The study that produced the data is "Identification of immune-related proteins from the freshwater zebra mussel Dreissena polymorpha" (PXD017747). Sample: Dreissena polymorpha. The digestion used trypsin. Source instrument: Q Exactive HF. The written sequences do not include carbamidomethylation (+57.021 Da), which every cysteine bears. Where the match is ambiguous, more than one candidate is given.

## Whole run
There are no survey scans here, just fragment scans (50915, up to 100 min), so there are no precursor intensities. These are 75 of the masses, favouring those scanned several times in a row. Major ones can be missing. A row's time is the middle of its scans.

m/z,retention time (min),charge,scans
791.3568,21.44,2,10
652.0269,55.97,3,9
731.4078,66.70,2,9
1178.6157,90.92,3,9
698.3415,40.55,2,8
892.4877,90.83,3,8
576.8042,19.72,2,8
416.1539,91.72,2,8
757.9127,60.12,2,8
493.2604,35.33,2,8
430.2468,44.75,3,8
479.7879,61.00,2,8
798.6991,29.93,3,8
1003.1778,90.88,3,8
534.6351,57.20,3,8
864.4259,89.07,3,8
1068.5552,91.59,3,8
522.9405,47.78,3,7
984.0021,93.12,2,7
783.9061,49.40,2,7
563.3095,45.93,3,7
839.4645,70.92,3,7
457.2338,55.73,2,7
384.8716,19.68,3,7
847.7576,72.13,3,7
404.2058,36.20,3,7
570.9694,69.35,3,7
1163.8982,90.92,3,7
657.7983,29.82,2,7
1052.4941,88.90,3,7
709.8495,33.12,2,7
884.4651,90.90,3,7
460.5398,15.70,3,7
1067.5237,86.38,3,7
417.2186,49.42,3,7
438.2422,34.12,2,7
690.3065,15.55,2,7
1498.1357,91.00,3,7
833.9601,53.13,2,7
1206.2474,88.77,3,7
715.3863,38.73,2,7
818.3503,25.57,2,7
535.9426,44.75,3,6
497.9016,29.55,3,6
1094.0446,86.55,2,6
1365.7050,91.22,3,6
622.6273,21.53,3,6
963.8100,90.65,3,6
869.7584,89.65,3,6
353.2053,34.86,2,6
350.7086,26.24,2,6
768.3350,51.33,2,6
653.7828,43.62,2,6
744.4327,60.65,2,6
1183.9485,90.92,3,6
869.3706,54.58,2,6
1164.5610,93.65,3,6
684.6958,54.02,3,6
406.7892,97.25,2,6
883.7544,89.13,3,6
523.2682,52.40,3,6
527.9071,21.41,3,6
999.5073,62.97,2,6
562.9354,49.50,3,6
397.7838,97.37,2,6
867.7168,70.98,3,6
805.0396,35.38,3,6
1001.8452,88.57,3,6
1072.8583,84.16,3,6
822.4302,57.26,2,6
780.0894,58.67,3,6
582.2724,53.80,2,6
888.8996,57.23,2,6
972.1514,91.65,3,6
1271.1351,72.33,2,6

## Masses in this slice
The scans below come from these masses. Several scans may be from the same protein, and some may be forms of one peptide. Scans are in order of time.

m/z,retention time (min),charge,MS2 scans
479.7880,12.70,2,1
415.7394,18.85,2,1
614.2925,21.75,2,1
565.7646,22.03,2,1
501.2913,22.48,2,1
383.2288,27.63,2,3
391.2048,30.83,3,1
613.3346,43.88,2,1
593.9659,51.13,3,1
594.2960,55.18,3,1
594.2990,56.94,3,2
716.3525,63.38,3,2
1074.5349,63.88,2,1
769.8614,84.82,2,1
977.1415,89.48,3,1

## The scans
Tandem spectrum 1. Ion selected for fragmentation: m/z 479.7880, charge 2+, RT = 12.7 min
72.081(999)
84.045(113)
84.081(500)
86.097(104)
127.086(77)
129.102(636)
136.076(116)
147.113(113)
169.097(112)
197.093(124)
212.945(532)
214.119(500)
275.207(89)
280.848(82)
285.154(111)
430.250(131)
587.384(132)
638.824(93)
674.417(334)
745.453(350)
Annotation: 72.081 immonium V, 84.081 immonium K-NH3, 86.097 immonium L/I, 129.102 y_1-H2O, 147.113 y_1, 197.093 b_2-NH3, 214.119 b_2, 275.207 y_2, 285.154 b_3, 430.250 y_9²⁺, 587.384 y_6, 674.417 y_7, 745.453 y_8
Likeliest peptide: VNASGAALKK (confidence 99%)
From: Fascin (DPMN_023724, A0A9D4LMM8)

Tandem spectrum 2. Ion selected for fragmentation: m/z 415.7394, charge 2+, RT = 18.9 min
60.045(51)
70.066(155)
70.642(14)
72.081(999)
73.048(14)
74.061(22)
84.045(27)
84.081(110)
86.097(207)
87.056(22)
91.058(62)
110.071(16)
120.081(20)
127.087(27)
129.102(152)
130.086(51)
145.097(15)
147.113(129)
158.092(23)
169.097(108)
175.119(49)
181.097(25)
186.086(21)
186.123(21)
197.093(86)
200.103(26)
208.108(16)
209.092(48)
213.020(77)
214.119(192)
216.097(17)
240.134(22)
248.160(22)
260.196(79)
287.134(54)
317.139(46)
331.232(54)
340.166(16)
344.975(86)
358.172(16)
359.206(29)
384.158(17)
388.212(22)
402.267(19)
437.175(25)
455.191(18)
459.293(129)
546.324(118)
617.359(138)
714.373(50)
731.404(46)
Compared with scan 1, this peptide measures about 128.10 Da lighter. The peaks in common include scan 1's b_2 and y_1. Moved by the same mass: that scan's y_6 to 459.293 (y_5 here), y_7 to 546.324 (y_6 here), y_8 to 617.359 (y_7 here).
Annotation: 60.045 immonium S, 72.081 immonium V, 84.081 immonium K-NH3, 86.097 immonium L/I, 87.056 immonium N, 129.102 y_1-H2O, 130.086 y_1-NH3, 147.113 y_1, 158.092 internal-NA-CO, 186.086 internal-NA, 186.123 a_2, 197.093 b_2-NH3, 200.103 internal-GAA, 214.119 b_2, 216.097 internal-ASG, 260.196 y_2, 287.134 internal-ASGA, 331.232 y_3, 402.267 y_4, 459.293 y_5, 546.324 y_6, 617.359 y_7, 714.373 y_8-NH3, 731.404 y_8
Likeliest peptide: VNASGAALK (confidence 99%)
From: Fascin (DPMN_023724, A0A9D4LMM8)

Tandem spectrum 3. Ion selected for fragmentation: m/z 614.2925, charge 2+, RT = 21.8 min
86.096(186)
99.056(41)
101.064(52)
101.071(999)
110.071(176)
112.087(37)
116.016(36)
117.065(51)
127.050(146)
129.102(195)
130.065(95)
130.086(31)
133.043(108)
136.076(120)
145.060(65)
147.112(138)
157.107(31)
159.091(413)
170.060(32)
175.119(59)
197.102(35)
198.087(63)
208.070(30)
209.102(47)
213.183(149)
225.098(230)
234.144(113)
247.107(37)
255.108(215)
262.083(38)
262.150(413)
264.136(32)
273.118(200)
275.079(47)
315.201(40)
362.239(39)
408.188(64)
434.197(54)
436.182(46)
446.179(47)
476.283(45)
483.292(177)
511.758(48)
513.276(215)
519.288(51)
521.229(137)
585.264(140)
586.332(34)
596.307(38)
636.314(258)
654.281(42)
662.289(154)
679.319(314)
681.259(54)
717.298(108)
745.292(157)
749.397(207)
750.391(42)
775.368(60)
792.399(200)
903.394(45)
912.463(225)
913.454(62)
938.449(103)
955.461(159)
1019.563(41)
Annotation: 86.096 immonium L/I, 101.071 immonium Q, 117.065 a_2, 127.050 b_2-H2O, 129.102 y_1-H2O, 130.086 y_1-NH3, 133.043 immonium C(cam), 136.076 immonium Y, 145.060 b_2, 147.112 y_1, 234.144 y_2, 255.108 b_3-H2O, 273.118 b_3, 408.188 a_4, 436.182 b_4, 446.179 internal-CNK[Carbamyl], 519.288 y_4, 662.289 y_5-NH3, 679.319 y_5, 775.368 y_6-NH3, 792.399 y_6, 955.461 y_7
Likeliest peptide: GSQYICNK[Carbamyl]SK (confidence 75%)
From: Fascin (DPMN_023724, A0A9D4LMM8), if the peptide is right

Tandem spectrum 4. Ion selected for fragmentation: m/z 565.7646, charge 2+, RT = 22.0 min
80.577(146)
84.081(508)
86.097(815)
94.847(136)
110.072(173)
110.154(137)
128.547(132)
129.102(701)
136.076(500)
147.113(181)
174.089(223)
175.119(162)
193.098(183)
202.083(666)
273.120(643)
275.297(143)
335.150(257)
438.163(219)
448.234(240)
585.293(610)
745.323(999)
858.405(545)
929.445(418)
Annotation: 86.097 immonium L/I, 110.072 immonium H, 174.089 a_2, 175.119 y_1, 202.083 b_2, 273.120 b_3, 335.150 y_2, 448.234 y_3, 585.293 y_4, 745.323 y_5, 858.405 y_6, 929.445 y_7
Likeliest peptide: NSALCHICR (confidence 99%)
From: Saposin B-type domain-containing protein (DPMN_034941, A0A9D4M8H1)

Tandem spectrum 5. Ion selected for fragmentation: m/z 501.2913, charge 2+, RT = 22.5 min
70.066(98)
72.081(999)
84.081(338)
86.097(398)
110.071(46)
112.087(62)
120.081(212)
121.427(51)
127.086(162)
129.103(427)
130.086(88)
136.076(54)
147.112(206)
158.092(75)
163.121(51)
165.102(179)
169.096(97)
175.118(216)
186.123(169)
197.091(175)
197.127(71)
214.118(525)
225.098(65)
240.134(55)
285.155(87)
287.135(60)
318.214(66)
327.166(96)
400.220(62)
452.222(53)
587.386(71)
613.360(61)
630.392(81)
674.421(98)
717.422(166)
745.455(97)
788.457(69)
Relative to scan 1, the neutral mass is about 43.01 Da heavier. The peaks in common include scan 1's b_2, b_3 and y_1. Shifted by that mass: scan 1's y_2 to 318.214, y_6 to 630.392, y_7 to 717.422, y_8 to 788.457.
Annotation: 72.081 immonium V, 84.081 immonium K-NH3, 86.097 immonium L/I, 129.103 y_1-H2O, 130.086 y_1-NH3, 147.112 y_1, 186.123 a_2, 197.091 b_2-NH3, 214.118 b_2, 285.155 b_3, 287.135 internal-ASGA, 318.214 y_2, 613.360 y_6-NH3, 630.392 y_6, 717.422 y_7, 788.457 y_8
Likeliest peptide: VNASGAALK[Carbamyl]K (confidence 90%)
From: Fascin (DPMN_023724, A0A9D4LMM8)

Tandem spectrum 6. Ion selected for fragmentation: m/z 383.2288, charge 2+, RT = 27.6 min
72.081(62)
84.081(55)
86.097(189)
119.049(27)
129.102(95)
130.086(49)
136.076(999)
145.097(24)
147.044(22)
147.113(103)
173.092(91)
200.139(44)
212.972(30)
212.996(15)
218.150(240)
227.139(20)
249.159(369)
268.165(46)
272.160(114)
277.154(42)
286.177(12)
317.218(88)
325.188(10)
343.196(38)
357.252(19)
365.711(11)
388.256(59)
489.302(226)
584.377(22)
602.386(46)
Annotation: 72.081 immonium V, 84.081 immonium K-NH3, 86.097 immonium L/I, 129.102 y_1-H2O, 130.086 y_1-NH3, 136.076 immonium Y, 145.097 internal-TA-CO, 147.113 y_1, 173.092 internal-TA, 200.139 y_2-H2O, 218.150 y_2, 249.159 a_2, 268.165 internal-LTA-H2O, 272.160 internal-TAV, 277.154 b_2, 286.177 internal-LTA, 317.218 y_3, 343.196 internal-TAVA, 388.256 y_4, 489.302 y_5, 584.377 y_6-H2O, 602.386 y_6
Likeliest peptide: YLTAVAK (confidence 99%)
From: Fascin (DPMN_023724, A0A9D4LMM8)

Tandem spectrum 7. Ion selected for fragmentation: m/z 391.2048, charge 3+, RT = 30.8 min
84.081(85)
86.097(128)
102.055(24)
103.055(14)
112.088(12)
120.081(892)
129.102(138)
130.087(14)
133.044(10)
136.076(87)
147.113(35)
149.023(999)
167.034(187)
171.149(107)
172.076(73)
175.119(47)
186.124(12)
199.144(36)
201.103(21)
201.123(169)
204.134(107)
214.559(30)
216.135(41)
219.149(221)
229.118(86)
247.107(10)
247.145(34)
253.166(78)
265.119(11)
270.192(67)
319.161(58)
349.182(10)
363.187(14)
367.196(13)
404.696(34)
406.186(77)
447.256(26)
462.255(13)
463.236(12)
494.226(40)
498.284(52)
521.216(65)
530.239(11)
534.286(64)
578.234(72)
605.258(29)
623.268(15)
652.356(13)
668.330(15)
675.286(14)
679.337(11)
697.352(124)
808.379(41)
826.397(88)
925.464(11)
Annotation: 84.081 immonium K-NH3, 102.055 immonium E, 120.081 immonium F, 129.102 y_1-H2O, 130.087 y_1-NH3, 136.076 immonium Y, 147.113 y_1, 186.124 y_2-H2O, 204.134 y_2, 219.149 a_2, 247.145 b_2, 319.161 y_3, 349.182 y_6²⁺, 404.696 y_7-H2O²⁺, 447.256 y_4, 463.236 y_8²⁺, 494.226 internal-YSKD, 534.286 y_5, 679.337 y_6-H2O, 697.352 y_6, 808.379 y_7-H2O, 826.397 y_7, 925.464 y_8
Likeliest peptide: FVVEYSKDGK (confidence 99%)
From: Fascin (DPMN_023724, A0A9D4LMM8)

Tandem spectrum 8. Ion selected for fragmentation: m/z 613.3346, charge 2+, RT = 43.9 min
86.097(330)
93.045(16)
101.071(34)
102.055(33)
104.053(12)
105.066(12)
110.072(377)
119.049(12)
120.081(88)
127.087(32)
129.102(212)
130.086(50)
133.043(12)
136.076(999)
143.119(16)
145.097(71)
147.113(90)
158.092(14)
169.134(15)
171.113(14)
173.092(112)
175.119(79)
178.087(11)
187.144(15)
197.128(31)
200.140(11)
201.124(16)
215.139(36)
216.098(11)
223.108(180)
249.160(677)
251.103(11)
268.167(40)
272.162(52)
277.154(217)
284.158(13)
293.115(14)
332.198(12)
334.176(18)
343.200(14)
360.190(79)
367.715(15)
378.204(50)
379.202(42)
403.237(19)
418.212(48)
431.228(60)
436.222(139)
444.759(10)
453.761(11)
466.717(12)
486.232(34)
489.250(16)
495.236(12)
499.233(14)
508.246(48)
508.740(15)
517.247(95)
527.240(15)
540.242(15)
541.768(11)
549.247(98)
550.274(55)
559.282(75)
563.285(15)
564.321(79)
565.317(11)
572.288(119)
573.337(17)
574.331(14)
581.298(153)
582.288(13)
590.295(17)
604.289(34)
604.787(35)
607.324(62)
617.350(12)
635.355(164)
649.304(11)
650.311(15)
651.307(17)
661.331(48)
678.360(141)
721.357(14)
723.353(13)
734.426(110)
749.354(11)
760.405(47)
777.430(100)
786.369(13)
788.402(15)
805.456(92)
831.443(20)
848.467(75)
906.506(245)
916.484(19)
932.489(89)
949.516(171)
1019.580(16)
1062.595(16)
Compared with scan 6, this peptide measures about 460.21 Da heavier. The peaks in common include scan 6's b_2 and y_1. Shifted by that mass: scan 6's y_2 to 678.360 (y_6 here), y_3 to 777.430 (y_7 here), y_4 to 848.467 (y_8 here), y_5 to 949.516 (y_9 here), y_6 to 1062.595 (y_10 here).
Annotation: 86.097 immonium L/I, 104.053 immonium M, 129.102 y_1-H2O, 130.086 y_1-NH3, 136.076 immonium Y, 143.119 internal-AV-CO, 145.097 internal-TA-CO, 147.113 y_1, 171.113 internal-AV, 173.092 internal-TA, 187.144 internal-LT-CO, 197.128 internal-LT-H2O, 215.139 internal-LT, 249.160 a_2, 272.162 internal-TAV, 277.154 b_2, 343.200 internal-TAVA, 360.190 b_3-H2O, 378.204 b_3, 379.202 y_3, 418.212 y_4-H2O, 431.228 b_4-H2O, 436.222 y_4, 590.295 y_5-NH3, 607.324 y_5, 661.331 y_6-NH3, 678.360 y_6, 760.405 y_7-NH3, 777.430 y_7, 831.443 y_8-NH3, 848.467 y_8, 932.489 y_9-NH3, 949.516 y_9, 1062.595 y_10
Likeliest peptide: YLTAVAK[Carbamyl]GTMK (confidence 90%)
From: Fascin (DPMN_023724, A0A9D4LMM8)

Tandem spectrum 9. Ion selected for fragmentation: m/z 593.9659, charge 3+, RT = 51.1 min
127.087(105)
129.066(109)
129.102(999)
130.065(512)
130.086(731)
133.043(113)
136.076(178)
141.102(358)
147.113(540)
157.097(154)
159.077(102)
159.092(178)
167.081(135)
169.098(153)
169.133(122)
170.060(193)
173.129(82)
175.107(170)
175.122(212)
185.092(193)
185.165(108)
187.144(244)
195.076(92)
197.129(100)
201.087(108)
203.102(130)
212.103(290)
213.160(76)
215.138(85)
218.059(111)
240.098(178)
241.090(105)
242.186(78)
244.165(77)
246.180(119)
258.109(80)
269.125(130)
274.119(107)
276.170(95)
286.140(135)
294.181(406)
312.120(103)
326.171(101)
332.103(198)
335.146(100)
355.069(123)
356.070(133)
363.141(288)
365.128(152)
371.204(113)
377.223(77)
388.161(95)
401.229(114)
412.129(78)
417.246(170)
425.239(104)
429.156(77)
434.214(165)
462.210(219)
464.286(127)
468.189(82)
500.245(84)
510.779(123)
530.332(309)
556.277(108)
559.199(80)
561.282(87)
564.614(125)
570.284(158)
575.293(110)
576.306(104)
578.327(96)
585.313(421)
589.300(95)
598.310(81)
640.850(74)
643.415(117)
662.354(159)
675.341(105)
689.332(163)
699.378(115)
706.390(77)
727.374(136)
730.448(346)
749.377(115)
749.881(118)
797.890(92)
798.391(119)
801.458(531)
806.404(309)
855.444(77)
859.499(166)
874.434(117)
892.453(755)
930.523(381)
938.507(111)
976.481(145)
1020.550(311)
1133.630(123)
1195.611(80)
Annotation: 129.102 y_1-H2O, 130.086 y_1-NH3, 133.043 immonium C(cam), 141.102 a_2, 147.113 y_1, 169.098 b_2, 269.125 internal-PNG, 276.170 y_2-H2O, 294.181 y_2, 332.103 internal-NGC, 365.128 internal-GCF, 429.156 internal-PNGC, 464.286 y_4, 510.779 y_9²⁺, 570.284 y_15³⁺, 578.327 y_5, 640.850 y_11²⁺, 706.390 y_6, 749.377 y_13²⁺, 749.881 y_13²⁺ iso1, 797.890 y_14-NH3²⁺, 798.391 y_14-NH3²⁺ iso1, 806.404 y_14²⁺, 874.434 y_8-H2O, 892.453 y_8, 1020.550 y_9, 1133.630 y_10
Likeliest peptide: APNGCFLKGEQNGLFK (confidence 99%)
From: Fascin (DPMN_023724, A0A9D4LMM8)
Looks chimeric with: QEAESILLER/2 at m/z 594.32, with 258.109 b_2, 417.246 y_3, 530.332 y_4, 643.415 y_5, 730.448 y_6, 930.523 y_8

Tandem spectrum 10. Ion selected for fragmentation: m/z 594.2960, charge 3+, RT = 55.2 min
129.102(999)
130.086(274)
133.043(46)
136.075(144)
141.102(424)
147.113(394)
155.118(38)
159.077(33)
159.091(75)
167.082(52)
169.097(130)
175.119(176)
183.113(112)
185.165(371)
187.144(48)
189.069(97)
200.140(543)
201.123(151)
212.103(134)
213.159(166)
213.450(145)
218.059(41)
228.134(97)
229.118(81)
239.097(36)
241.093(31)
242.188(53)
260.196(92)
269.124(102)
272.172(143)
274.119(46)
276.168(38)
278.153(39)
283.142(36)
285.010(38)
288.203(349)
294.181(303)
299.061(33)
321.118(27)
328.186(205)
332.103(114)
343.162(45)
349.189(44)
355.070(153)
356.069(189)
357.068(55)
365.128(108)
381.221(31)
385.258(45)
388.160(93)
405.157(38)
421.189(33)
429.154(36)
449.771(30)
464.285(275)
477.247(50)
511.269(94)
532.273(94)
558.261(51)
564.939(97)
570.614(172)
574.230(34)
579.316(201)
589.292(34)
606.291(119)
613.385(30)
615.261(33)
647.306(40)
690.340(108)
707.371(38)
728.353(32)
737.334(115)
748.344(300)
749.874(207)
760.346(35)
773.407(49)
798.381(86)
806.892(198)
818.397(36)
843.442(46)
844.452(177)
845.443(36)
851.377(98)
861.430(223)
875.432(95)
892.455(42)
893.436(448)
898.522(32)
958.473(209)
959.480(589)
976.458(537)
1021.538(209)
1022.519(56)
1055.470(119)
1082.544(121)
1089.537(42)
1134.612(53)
Against scan 9, this peptide measures about 0.99 Da heavier. The peaks in common include that scan's b_2, y_1, y_2 and y_4. Moved by the same mass, divided by the ion's charge: scan 9's y_5 to 579.316, y_6 to 707.371, y_8 to 893.436, y_9 to 1021.538, y_9²⁺ to 511.269.
Annotation: 129.102 y_1-H2O, 130.086 y_1-NH3, 133.043 immonium C(cam), 141.102 a_2, 147.113 y_1, 169.097 b_2, 269.124 internal-PNG, 283.142 b_3, 294.181 y_2, 332.103 internal-NGC, 365.128 internal-GCF, 421.189 internal-CFL, 429.154 internal-PNGC, 464.285 y_4, 511.269 y_9²⁺, 570.614 y_15³⁺, 579.316 y_5, 690.340 y_6-NH3, 707.371 y_6, 749.874 y_13²⁺, 760.346 b_7, 798.381 y_14-NH3²⁺, 806.892 y_14²⁺, 818.397 y_7-H2O, 875.432 y_8-H2O, 893.436 y_8, 1021.538 y_9, 1134.612 y_10
Likeliest peptide: APNGCFLKGEQN[Deamidated]GLFK (confidence 99%)
From: Fascin (DPMN_023724, A0A9D4LMM8)

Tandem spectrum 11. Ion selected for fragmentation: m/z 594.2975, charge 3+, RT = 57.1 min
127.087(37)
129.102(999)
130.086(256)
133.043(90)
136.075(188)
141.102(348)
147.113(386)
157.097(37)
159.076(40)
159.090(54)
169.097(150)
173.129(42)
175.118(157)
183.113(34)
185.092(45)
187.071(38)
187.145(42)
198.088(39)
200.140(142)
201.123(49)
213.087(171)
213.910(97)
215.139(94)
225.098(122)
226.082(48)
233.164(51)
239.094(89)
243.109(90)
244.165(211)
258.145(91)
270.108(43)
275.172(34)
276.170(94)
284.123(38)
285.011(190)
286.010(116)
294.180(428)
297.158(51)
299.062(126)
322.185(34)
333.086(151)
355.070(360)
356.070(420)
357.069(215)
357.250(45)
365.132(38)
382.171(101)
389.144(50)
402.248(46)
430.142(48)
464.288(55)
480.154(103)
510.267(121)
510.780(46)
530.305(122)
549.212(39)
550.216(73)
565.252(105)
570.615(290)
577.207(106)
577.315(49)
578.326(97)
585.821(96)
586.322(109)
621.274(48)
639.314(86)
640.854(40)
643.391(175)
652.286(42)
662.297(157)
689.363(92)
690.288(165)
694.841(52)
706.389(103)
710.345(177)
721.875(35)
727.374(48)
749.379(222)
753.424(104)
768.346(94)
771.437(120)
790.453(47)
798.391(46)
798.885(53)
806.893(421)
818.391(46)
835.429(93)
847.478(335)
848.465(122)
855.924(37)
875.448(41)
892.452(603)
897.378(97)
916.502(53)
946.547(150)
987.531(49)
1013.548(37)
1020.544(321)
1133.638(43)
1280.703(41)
Same precursor as scan 10, but 2 min later. A modification may sit on another residue here, which would move the fragments between the two sites. Shared peaks include scan 10's b_2, y_1, y_2, y_4, y_14²⁺ and y_15³⁺.
Annotation: 129.102 y_1-H2O, 130.086 y_1-NH3, 133.043 immonium C(cam), 141.102 a_2, 147.113 y_1, 169.097 b_2, 270.108 internal-PN[Deamidated]G, 276.170 y_2-H2O, 284.123 b_3, 294.180 y_2, 333.086 internal-N[Deamidated]GC, 430.142 internal-PN[Deamidated]GC, 464.288 y_4, 480.154 internal-N[Deamidated]GCF, 510.780 y_9²⁺, 570.615 y_15³⁺, 577.207 internal-PN[Deamidated]GCF, 578.326 y_5, 640.854 y_11²⁺, 689.363 y_6-NH3, 690.288 internal-PN[Deamidated]GCFL, 706.389 y_6, 749.379 y_13²⁺, 798.391 y_14-NH3²⁺, 806.893 y_14²⁺, 818.391 y_7-NH3, 835.429 y_7, 892.452 y_8, 1020.544 y_9, 1133.638 y_10, 1280.703 y_11
Likeliest peptide: APN[Deamidated]GCFLKGEQNGLFK (confidence 99%)
From: Fascin (DPMN_023724, A0A9D4LMM8)

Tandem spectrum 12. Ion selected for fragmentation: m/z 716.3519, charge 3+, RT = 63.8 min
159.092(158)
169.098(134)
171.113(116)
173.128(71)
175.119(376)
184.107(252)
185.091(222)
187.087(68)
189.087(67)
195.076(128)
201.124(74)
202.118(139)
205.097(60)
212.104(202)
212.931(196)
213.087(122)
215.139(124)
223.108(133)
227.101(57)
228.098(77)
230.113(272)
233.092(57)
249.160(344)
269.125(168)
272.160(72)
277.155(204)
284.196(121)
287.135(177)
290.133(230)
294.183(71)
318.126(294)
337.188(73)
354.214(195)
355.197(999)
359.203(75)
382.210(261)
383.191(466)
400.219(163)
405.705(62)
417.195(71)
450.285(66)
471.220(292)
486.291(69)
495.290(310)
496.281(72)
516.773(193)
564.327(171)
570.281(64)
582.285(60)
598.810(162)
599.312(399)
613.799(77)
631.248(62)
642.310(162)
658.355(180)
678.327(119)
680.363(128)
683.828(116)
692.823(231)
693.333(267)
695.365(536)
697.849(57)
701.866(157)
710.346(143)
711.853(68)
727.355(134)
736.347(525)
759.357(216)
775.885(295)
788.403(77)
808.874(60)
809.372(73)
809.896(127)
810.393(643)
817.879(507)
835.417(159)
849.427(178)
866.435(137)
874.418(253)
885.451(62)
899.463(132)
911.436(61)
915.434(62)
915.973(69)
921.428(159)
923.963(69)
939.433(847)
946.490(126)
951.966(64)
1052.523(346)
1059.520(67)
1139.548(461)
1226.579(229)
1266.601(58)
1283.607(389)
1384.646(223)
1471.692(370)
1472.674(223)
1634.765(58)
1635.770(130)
Annotation: 171.113 internal-GI, 173.128 internal-SL-CO, 189.087 internal-ST, 201.124 internal-SL, 202.118 a_2, 212.104 b_2-H2O, 213.087 b_2-NH3, 230.113 b_2, 269.125 b_3-H2O, 272.160 internal-TGI, 277.155 y_2-NH3, 284.196 internal-GIL, 287.135 b_3, 294.183 y_2, 382.210 b_4-H2O, 383.191 b_4-NH3, 400.219 b_4, 405.705 y_6²⁺, 450.285 y_3, 495.290 b_5-H2O, 496.281 b_5-NH3, 564.327 y_4, 570.281 y_9²⁺, 613.799 y_10²⁺, 642.310 y_11²⁺, 658.355 b_6-H2O, 678.327 y_5-NH3, 683.828 y_12-H2O²⁺, 692.823 y_12²⁺, 695.365 y_5, 710.346 parent-H2O³⁺, 727.355 y_13-H2O²⁺, 736.347 y_13²⁺, 808.874 y_14-H2O²⁺, 809.372 y_14-NH3²⁺, 810.393 y_6, 817.879 y_14²⁺, 874.418 y_15²⁺, 921.428 y_7-H2O, 939.433 y_7, 1052.523 y_8, 1139.548 y_9, 1226.579 y_10, 1266.601 y_11-NH3, 1283.607 y_11, 1384.646 y_12, 1471.692 y_13, 1634.765 y_14
Likeliest peptide: QTGILYSTGSSLEDMNRFK (confidence 99%)
From: Fascin (DPMN_023724, A0A9D4LMM8)

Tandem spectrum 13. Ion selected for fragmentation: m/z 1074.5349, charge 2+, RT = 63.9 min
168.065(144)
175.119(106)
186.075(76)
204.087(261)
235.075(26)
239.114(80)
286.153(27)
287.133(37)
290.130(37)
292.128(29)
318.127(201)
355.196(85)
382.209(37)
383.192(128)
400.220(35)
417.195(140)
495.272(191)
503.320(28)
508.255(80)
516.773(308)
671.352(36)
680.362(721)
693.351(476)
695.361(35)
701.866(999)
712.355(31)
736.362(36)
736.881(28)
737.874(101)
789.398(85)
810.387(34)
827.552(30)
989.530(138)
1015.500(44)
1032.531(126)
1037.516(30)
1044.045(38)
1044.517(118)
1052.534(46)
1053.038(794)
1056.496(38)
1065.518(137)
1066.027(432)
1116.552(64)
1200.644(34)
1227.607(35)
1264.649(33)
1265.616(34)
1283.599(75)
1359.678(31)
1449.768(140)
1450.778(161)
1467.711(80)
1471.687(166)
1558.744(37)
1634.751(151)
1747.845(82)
Annotation: 287.133 b_3, 382.209 b_4-H2O, 383.192 b_4-NH3, 400.220 b_4, 695.361 y_5, 810.387 y_6, 1052.534 y_8, 1065.518 parent-NH3²⁺, 1066.027 parent-NH3²⁺ iso1, 1265.616 y_11-H2O, 1283.599 y_11, 1471.687 y_13, 1634.751 y_14, 1747.845 y_15
Likeliest peptide: QTGILYSTGSSLEDMNRFK via the M+1 peak (confidence 90%)
From: Fascin (DPMN_023724, A0A9D4LMM8)

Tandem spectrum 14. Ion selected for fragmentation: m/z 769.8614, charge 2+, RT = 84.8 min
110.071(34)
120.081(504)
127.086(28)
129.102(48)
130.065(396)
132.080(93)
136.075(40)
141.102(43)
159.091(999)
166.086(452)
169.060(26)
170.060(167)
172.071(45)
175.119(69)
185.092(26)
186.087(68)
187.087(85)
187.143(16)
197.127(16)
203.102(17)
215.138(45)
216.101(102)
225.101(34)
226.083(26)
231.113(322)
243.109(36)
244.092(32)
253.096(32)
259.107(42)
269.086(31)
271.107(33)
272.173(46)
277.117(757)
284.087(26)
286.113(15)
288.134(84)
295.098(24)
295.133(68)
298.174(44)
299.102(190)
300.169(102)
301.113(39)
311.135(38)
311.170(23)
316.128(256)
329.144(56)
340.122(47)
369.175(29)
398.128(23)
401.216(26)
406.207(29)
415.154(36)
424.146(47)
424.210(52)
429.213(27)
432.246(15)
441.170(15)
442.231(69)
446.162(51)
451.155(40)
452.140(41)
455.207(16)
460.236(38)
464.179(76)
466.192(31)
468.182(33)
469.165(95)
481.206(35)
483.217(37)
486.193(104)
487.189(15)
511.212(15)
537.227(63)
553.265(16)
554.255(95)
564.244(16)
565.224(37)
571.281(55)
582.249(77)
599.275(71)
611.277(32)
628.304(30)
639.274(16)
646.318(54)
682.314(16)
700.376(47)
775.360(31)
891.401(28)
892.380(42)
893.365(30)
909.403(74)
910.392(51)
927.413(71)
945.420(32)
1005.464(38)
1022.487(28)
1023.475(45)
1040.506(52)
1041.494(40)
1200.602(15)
Annotation: 120.081 immonium F, 159.091 immonium W, 166.086 y_1, 169.060 b_2-NH3, 172.071 internal-NG, 185.092 internal-TT-H2O, 186.087 b_2, 187.143 internal-TL-CO, 197.127 internal-TL-H2O, 203.102 internal-TT, 215.138 internal-TL, 225.101 b_3-H2O, 226.083 b_3-NH3, 243.109 b_3, 244.092 internal-NE, 272.173 internal-LW-CO, 277.117 y_2-H2O, 286.113 internal-NGN, 288.134 internal-WE-CO, 295.133 y_2, 300.169 internal-LW, 301.113 internal-GNE, 316.128 internal-WE, 340.122 b_4-NH3, 401.216 internal-TLW, 415.154 internal-NGNE, 429.213 internal-LWE, 468.182 b_5-H2O, 469.165 b_5-NH3, 481.206 y_3, 486.193 b_5, 571.281 a_6, 582.249 b_6-NH3, 599.275 b_6, 639.274 b_7-NH3, 927.413 b_10-H2O, 945.420 b_10, 1040.506 b_11-H2O, 1041.494 b_11-NH3
Likeliest peptide: ANGNEIGSTTLWEF (confidence 99%)
From: Fascin (DPMN_023724, A0A9D4LMM8)

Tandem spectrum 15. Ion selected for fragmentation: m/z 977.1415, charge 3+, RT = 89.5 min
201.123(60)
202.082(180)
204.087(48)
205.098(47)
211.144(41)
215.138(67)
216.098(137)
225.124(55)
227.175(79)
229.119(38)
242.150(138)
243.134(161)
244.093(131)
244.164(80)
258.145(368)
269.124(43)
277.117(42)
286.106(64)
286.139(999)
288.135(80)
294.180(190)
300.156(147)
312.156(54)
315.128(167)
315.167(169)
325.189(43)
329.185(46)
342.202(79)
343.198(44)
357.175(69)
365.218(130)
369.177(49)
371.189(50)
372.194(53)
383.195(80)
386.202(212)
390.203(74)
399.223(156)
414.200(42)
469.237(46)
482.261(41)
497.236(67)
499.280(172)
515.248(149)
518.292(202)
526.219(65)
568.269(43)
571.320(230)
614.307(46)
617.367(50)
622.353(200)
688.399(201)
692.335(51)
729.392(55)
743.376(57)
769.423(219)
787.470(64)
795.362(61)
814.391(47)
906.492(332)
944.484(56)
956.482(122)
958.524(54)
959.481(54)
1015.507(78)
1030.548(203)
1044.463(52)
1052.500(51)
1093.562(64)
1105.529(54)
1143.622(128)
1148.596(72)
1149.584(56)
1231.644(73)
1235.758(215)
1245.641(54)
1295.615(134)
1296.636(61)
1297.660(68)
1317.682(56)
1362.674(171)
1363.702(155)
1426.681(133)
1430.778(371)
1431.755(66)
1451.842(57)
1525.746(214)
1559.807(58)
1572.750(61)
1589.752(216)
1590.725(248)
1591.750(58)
Annotation: 258.145 a_3, 286.139 b_3, 294.180 y_2, 300.156 internal-DAI, 315.128 internal-QDA, 357.175 internal-LQD, 365.218 y_3, 371.189 internal-AIDA, 399.223 b_4, 414.200 internal-IDAN, 622.353 y_6, 769.423 y_7, 1052.500 y_18²⁺, 1148.596 y_10, 1231.644 y_11-CH4SO, 1426.681 y_12, 1525.746 y_13-CH4SO, 1589.752 y_13
Likeliest peptide: DGLLQDAIDANTLYMM[Oxidation]EIHFGSLAFK (confidence 60%); or DGLLQDAIDANTLYM[Oxidation]MEIHFGSLAFK (confidence 25%)
Too few site-determining ions to place the modification firmly.
From: Fascin (DPMN_023724, A0A9D4LMM8)

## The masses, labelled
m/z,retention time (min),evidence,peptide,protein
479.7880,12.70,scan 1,VNASGAALKK,Fascin (A0A9D4LMM8)
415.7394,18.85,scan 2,VNASGAALK,Fascin (A0A9D4LMM8)
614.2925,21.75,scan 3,GSQYICNK[Carbamyl]SK (uncertain),"Fascin (A0A9D4LMM8), if the peptide is right"
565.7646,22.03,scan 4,NSALCHICR,Saposin B-type domain-containing protein (A0A9D4M8H1)
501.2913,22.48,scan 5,VNASGAALK[Carbamyl]K,Fascin (A0A9D4LMM8)
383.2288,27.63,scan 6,YLTAVAK,Fascin (A0A9D4LMM8)
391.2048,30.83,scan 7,FVVEYSKDGK,Fascin (A0A9D4LMM8)
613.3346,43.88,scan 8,YLTAVAK[Carbamyl]GTMK,Fascin (A0A9D4LMM8)
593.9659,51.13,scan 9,APNGCFLKGEQNGLFK,Fascin (A0A9D4LMM8)
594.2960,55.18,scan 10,APNGCFLKGEQN[Deamidated]GLFK,Fascin (A0A9D4LMM8)
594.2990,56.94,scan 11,APN[Deamidated]GCFLKGEQNGLFK,Fascin (A0A9D4LMM8)
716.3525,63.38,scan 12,QTGILYSTGSSLEDMNRFK,Fascin (A0A9D4LMM8)
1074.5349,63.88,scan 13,QTGILYSTGSSLEDMNRFK via the M+1 peak,Fascin (A0A9D4LMM8)
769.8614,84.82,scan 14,ANGNEIGSTTLWEF,Fascin (A0A9D4LMM8)
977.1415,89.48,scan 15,DGLLQDAIDANTLYMM[Oxidation]EIHFGSLAFK (site uncertain),Fascin (A0A9D4LMM8)

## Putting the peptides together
- Scans 1, 2, 5, 6, 7, 8, 9, 10, 11, 12, 13, 14 and 15: 9 peptides of Fascin (DPMN_023724, A0A9D4LMM8). These scans cover residues 37-46, 92-101, 199-224, 230-240, 361-379 and 465-494 of its 494 residues. Scan 3 may belong here too.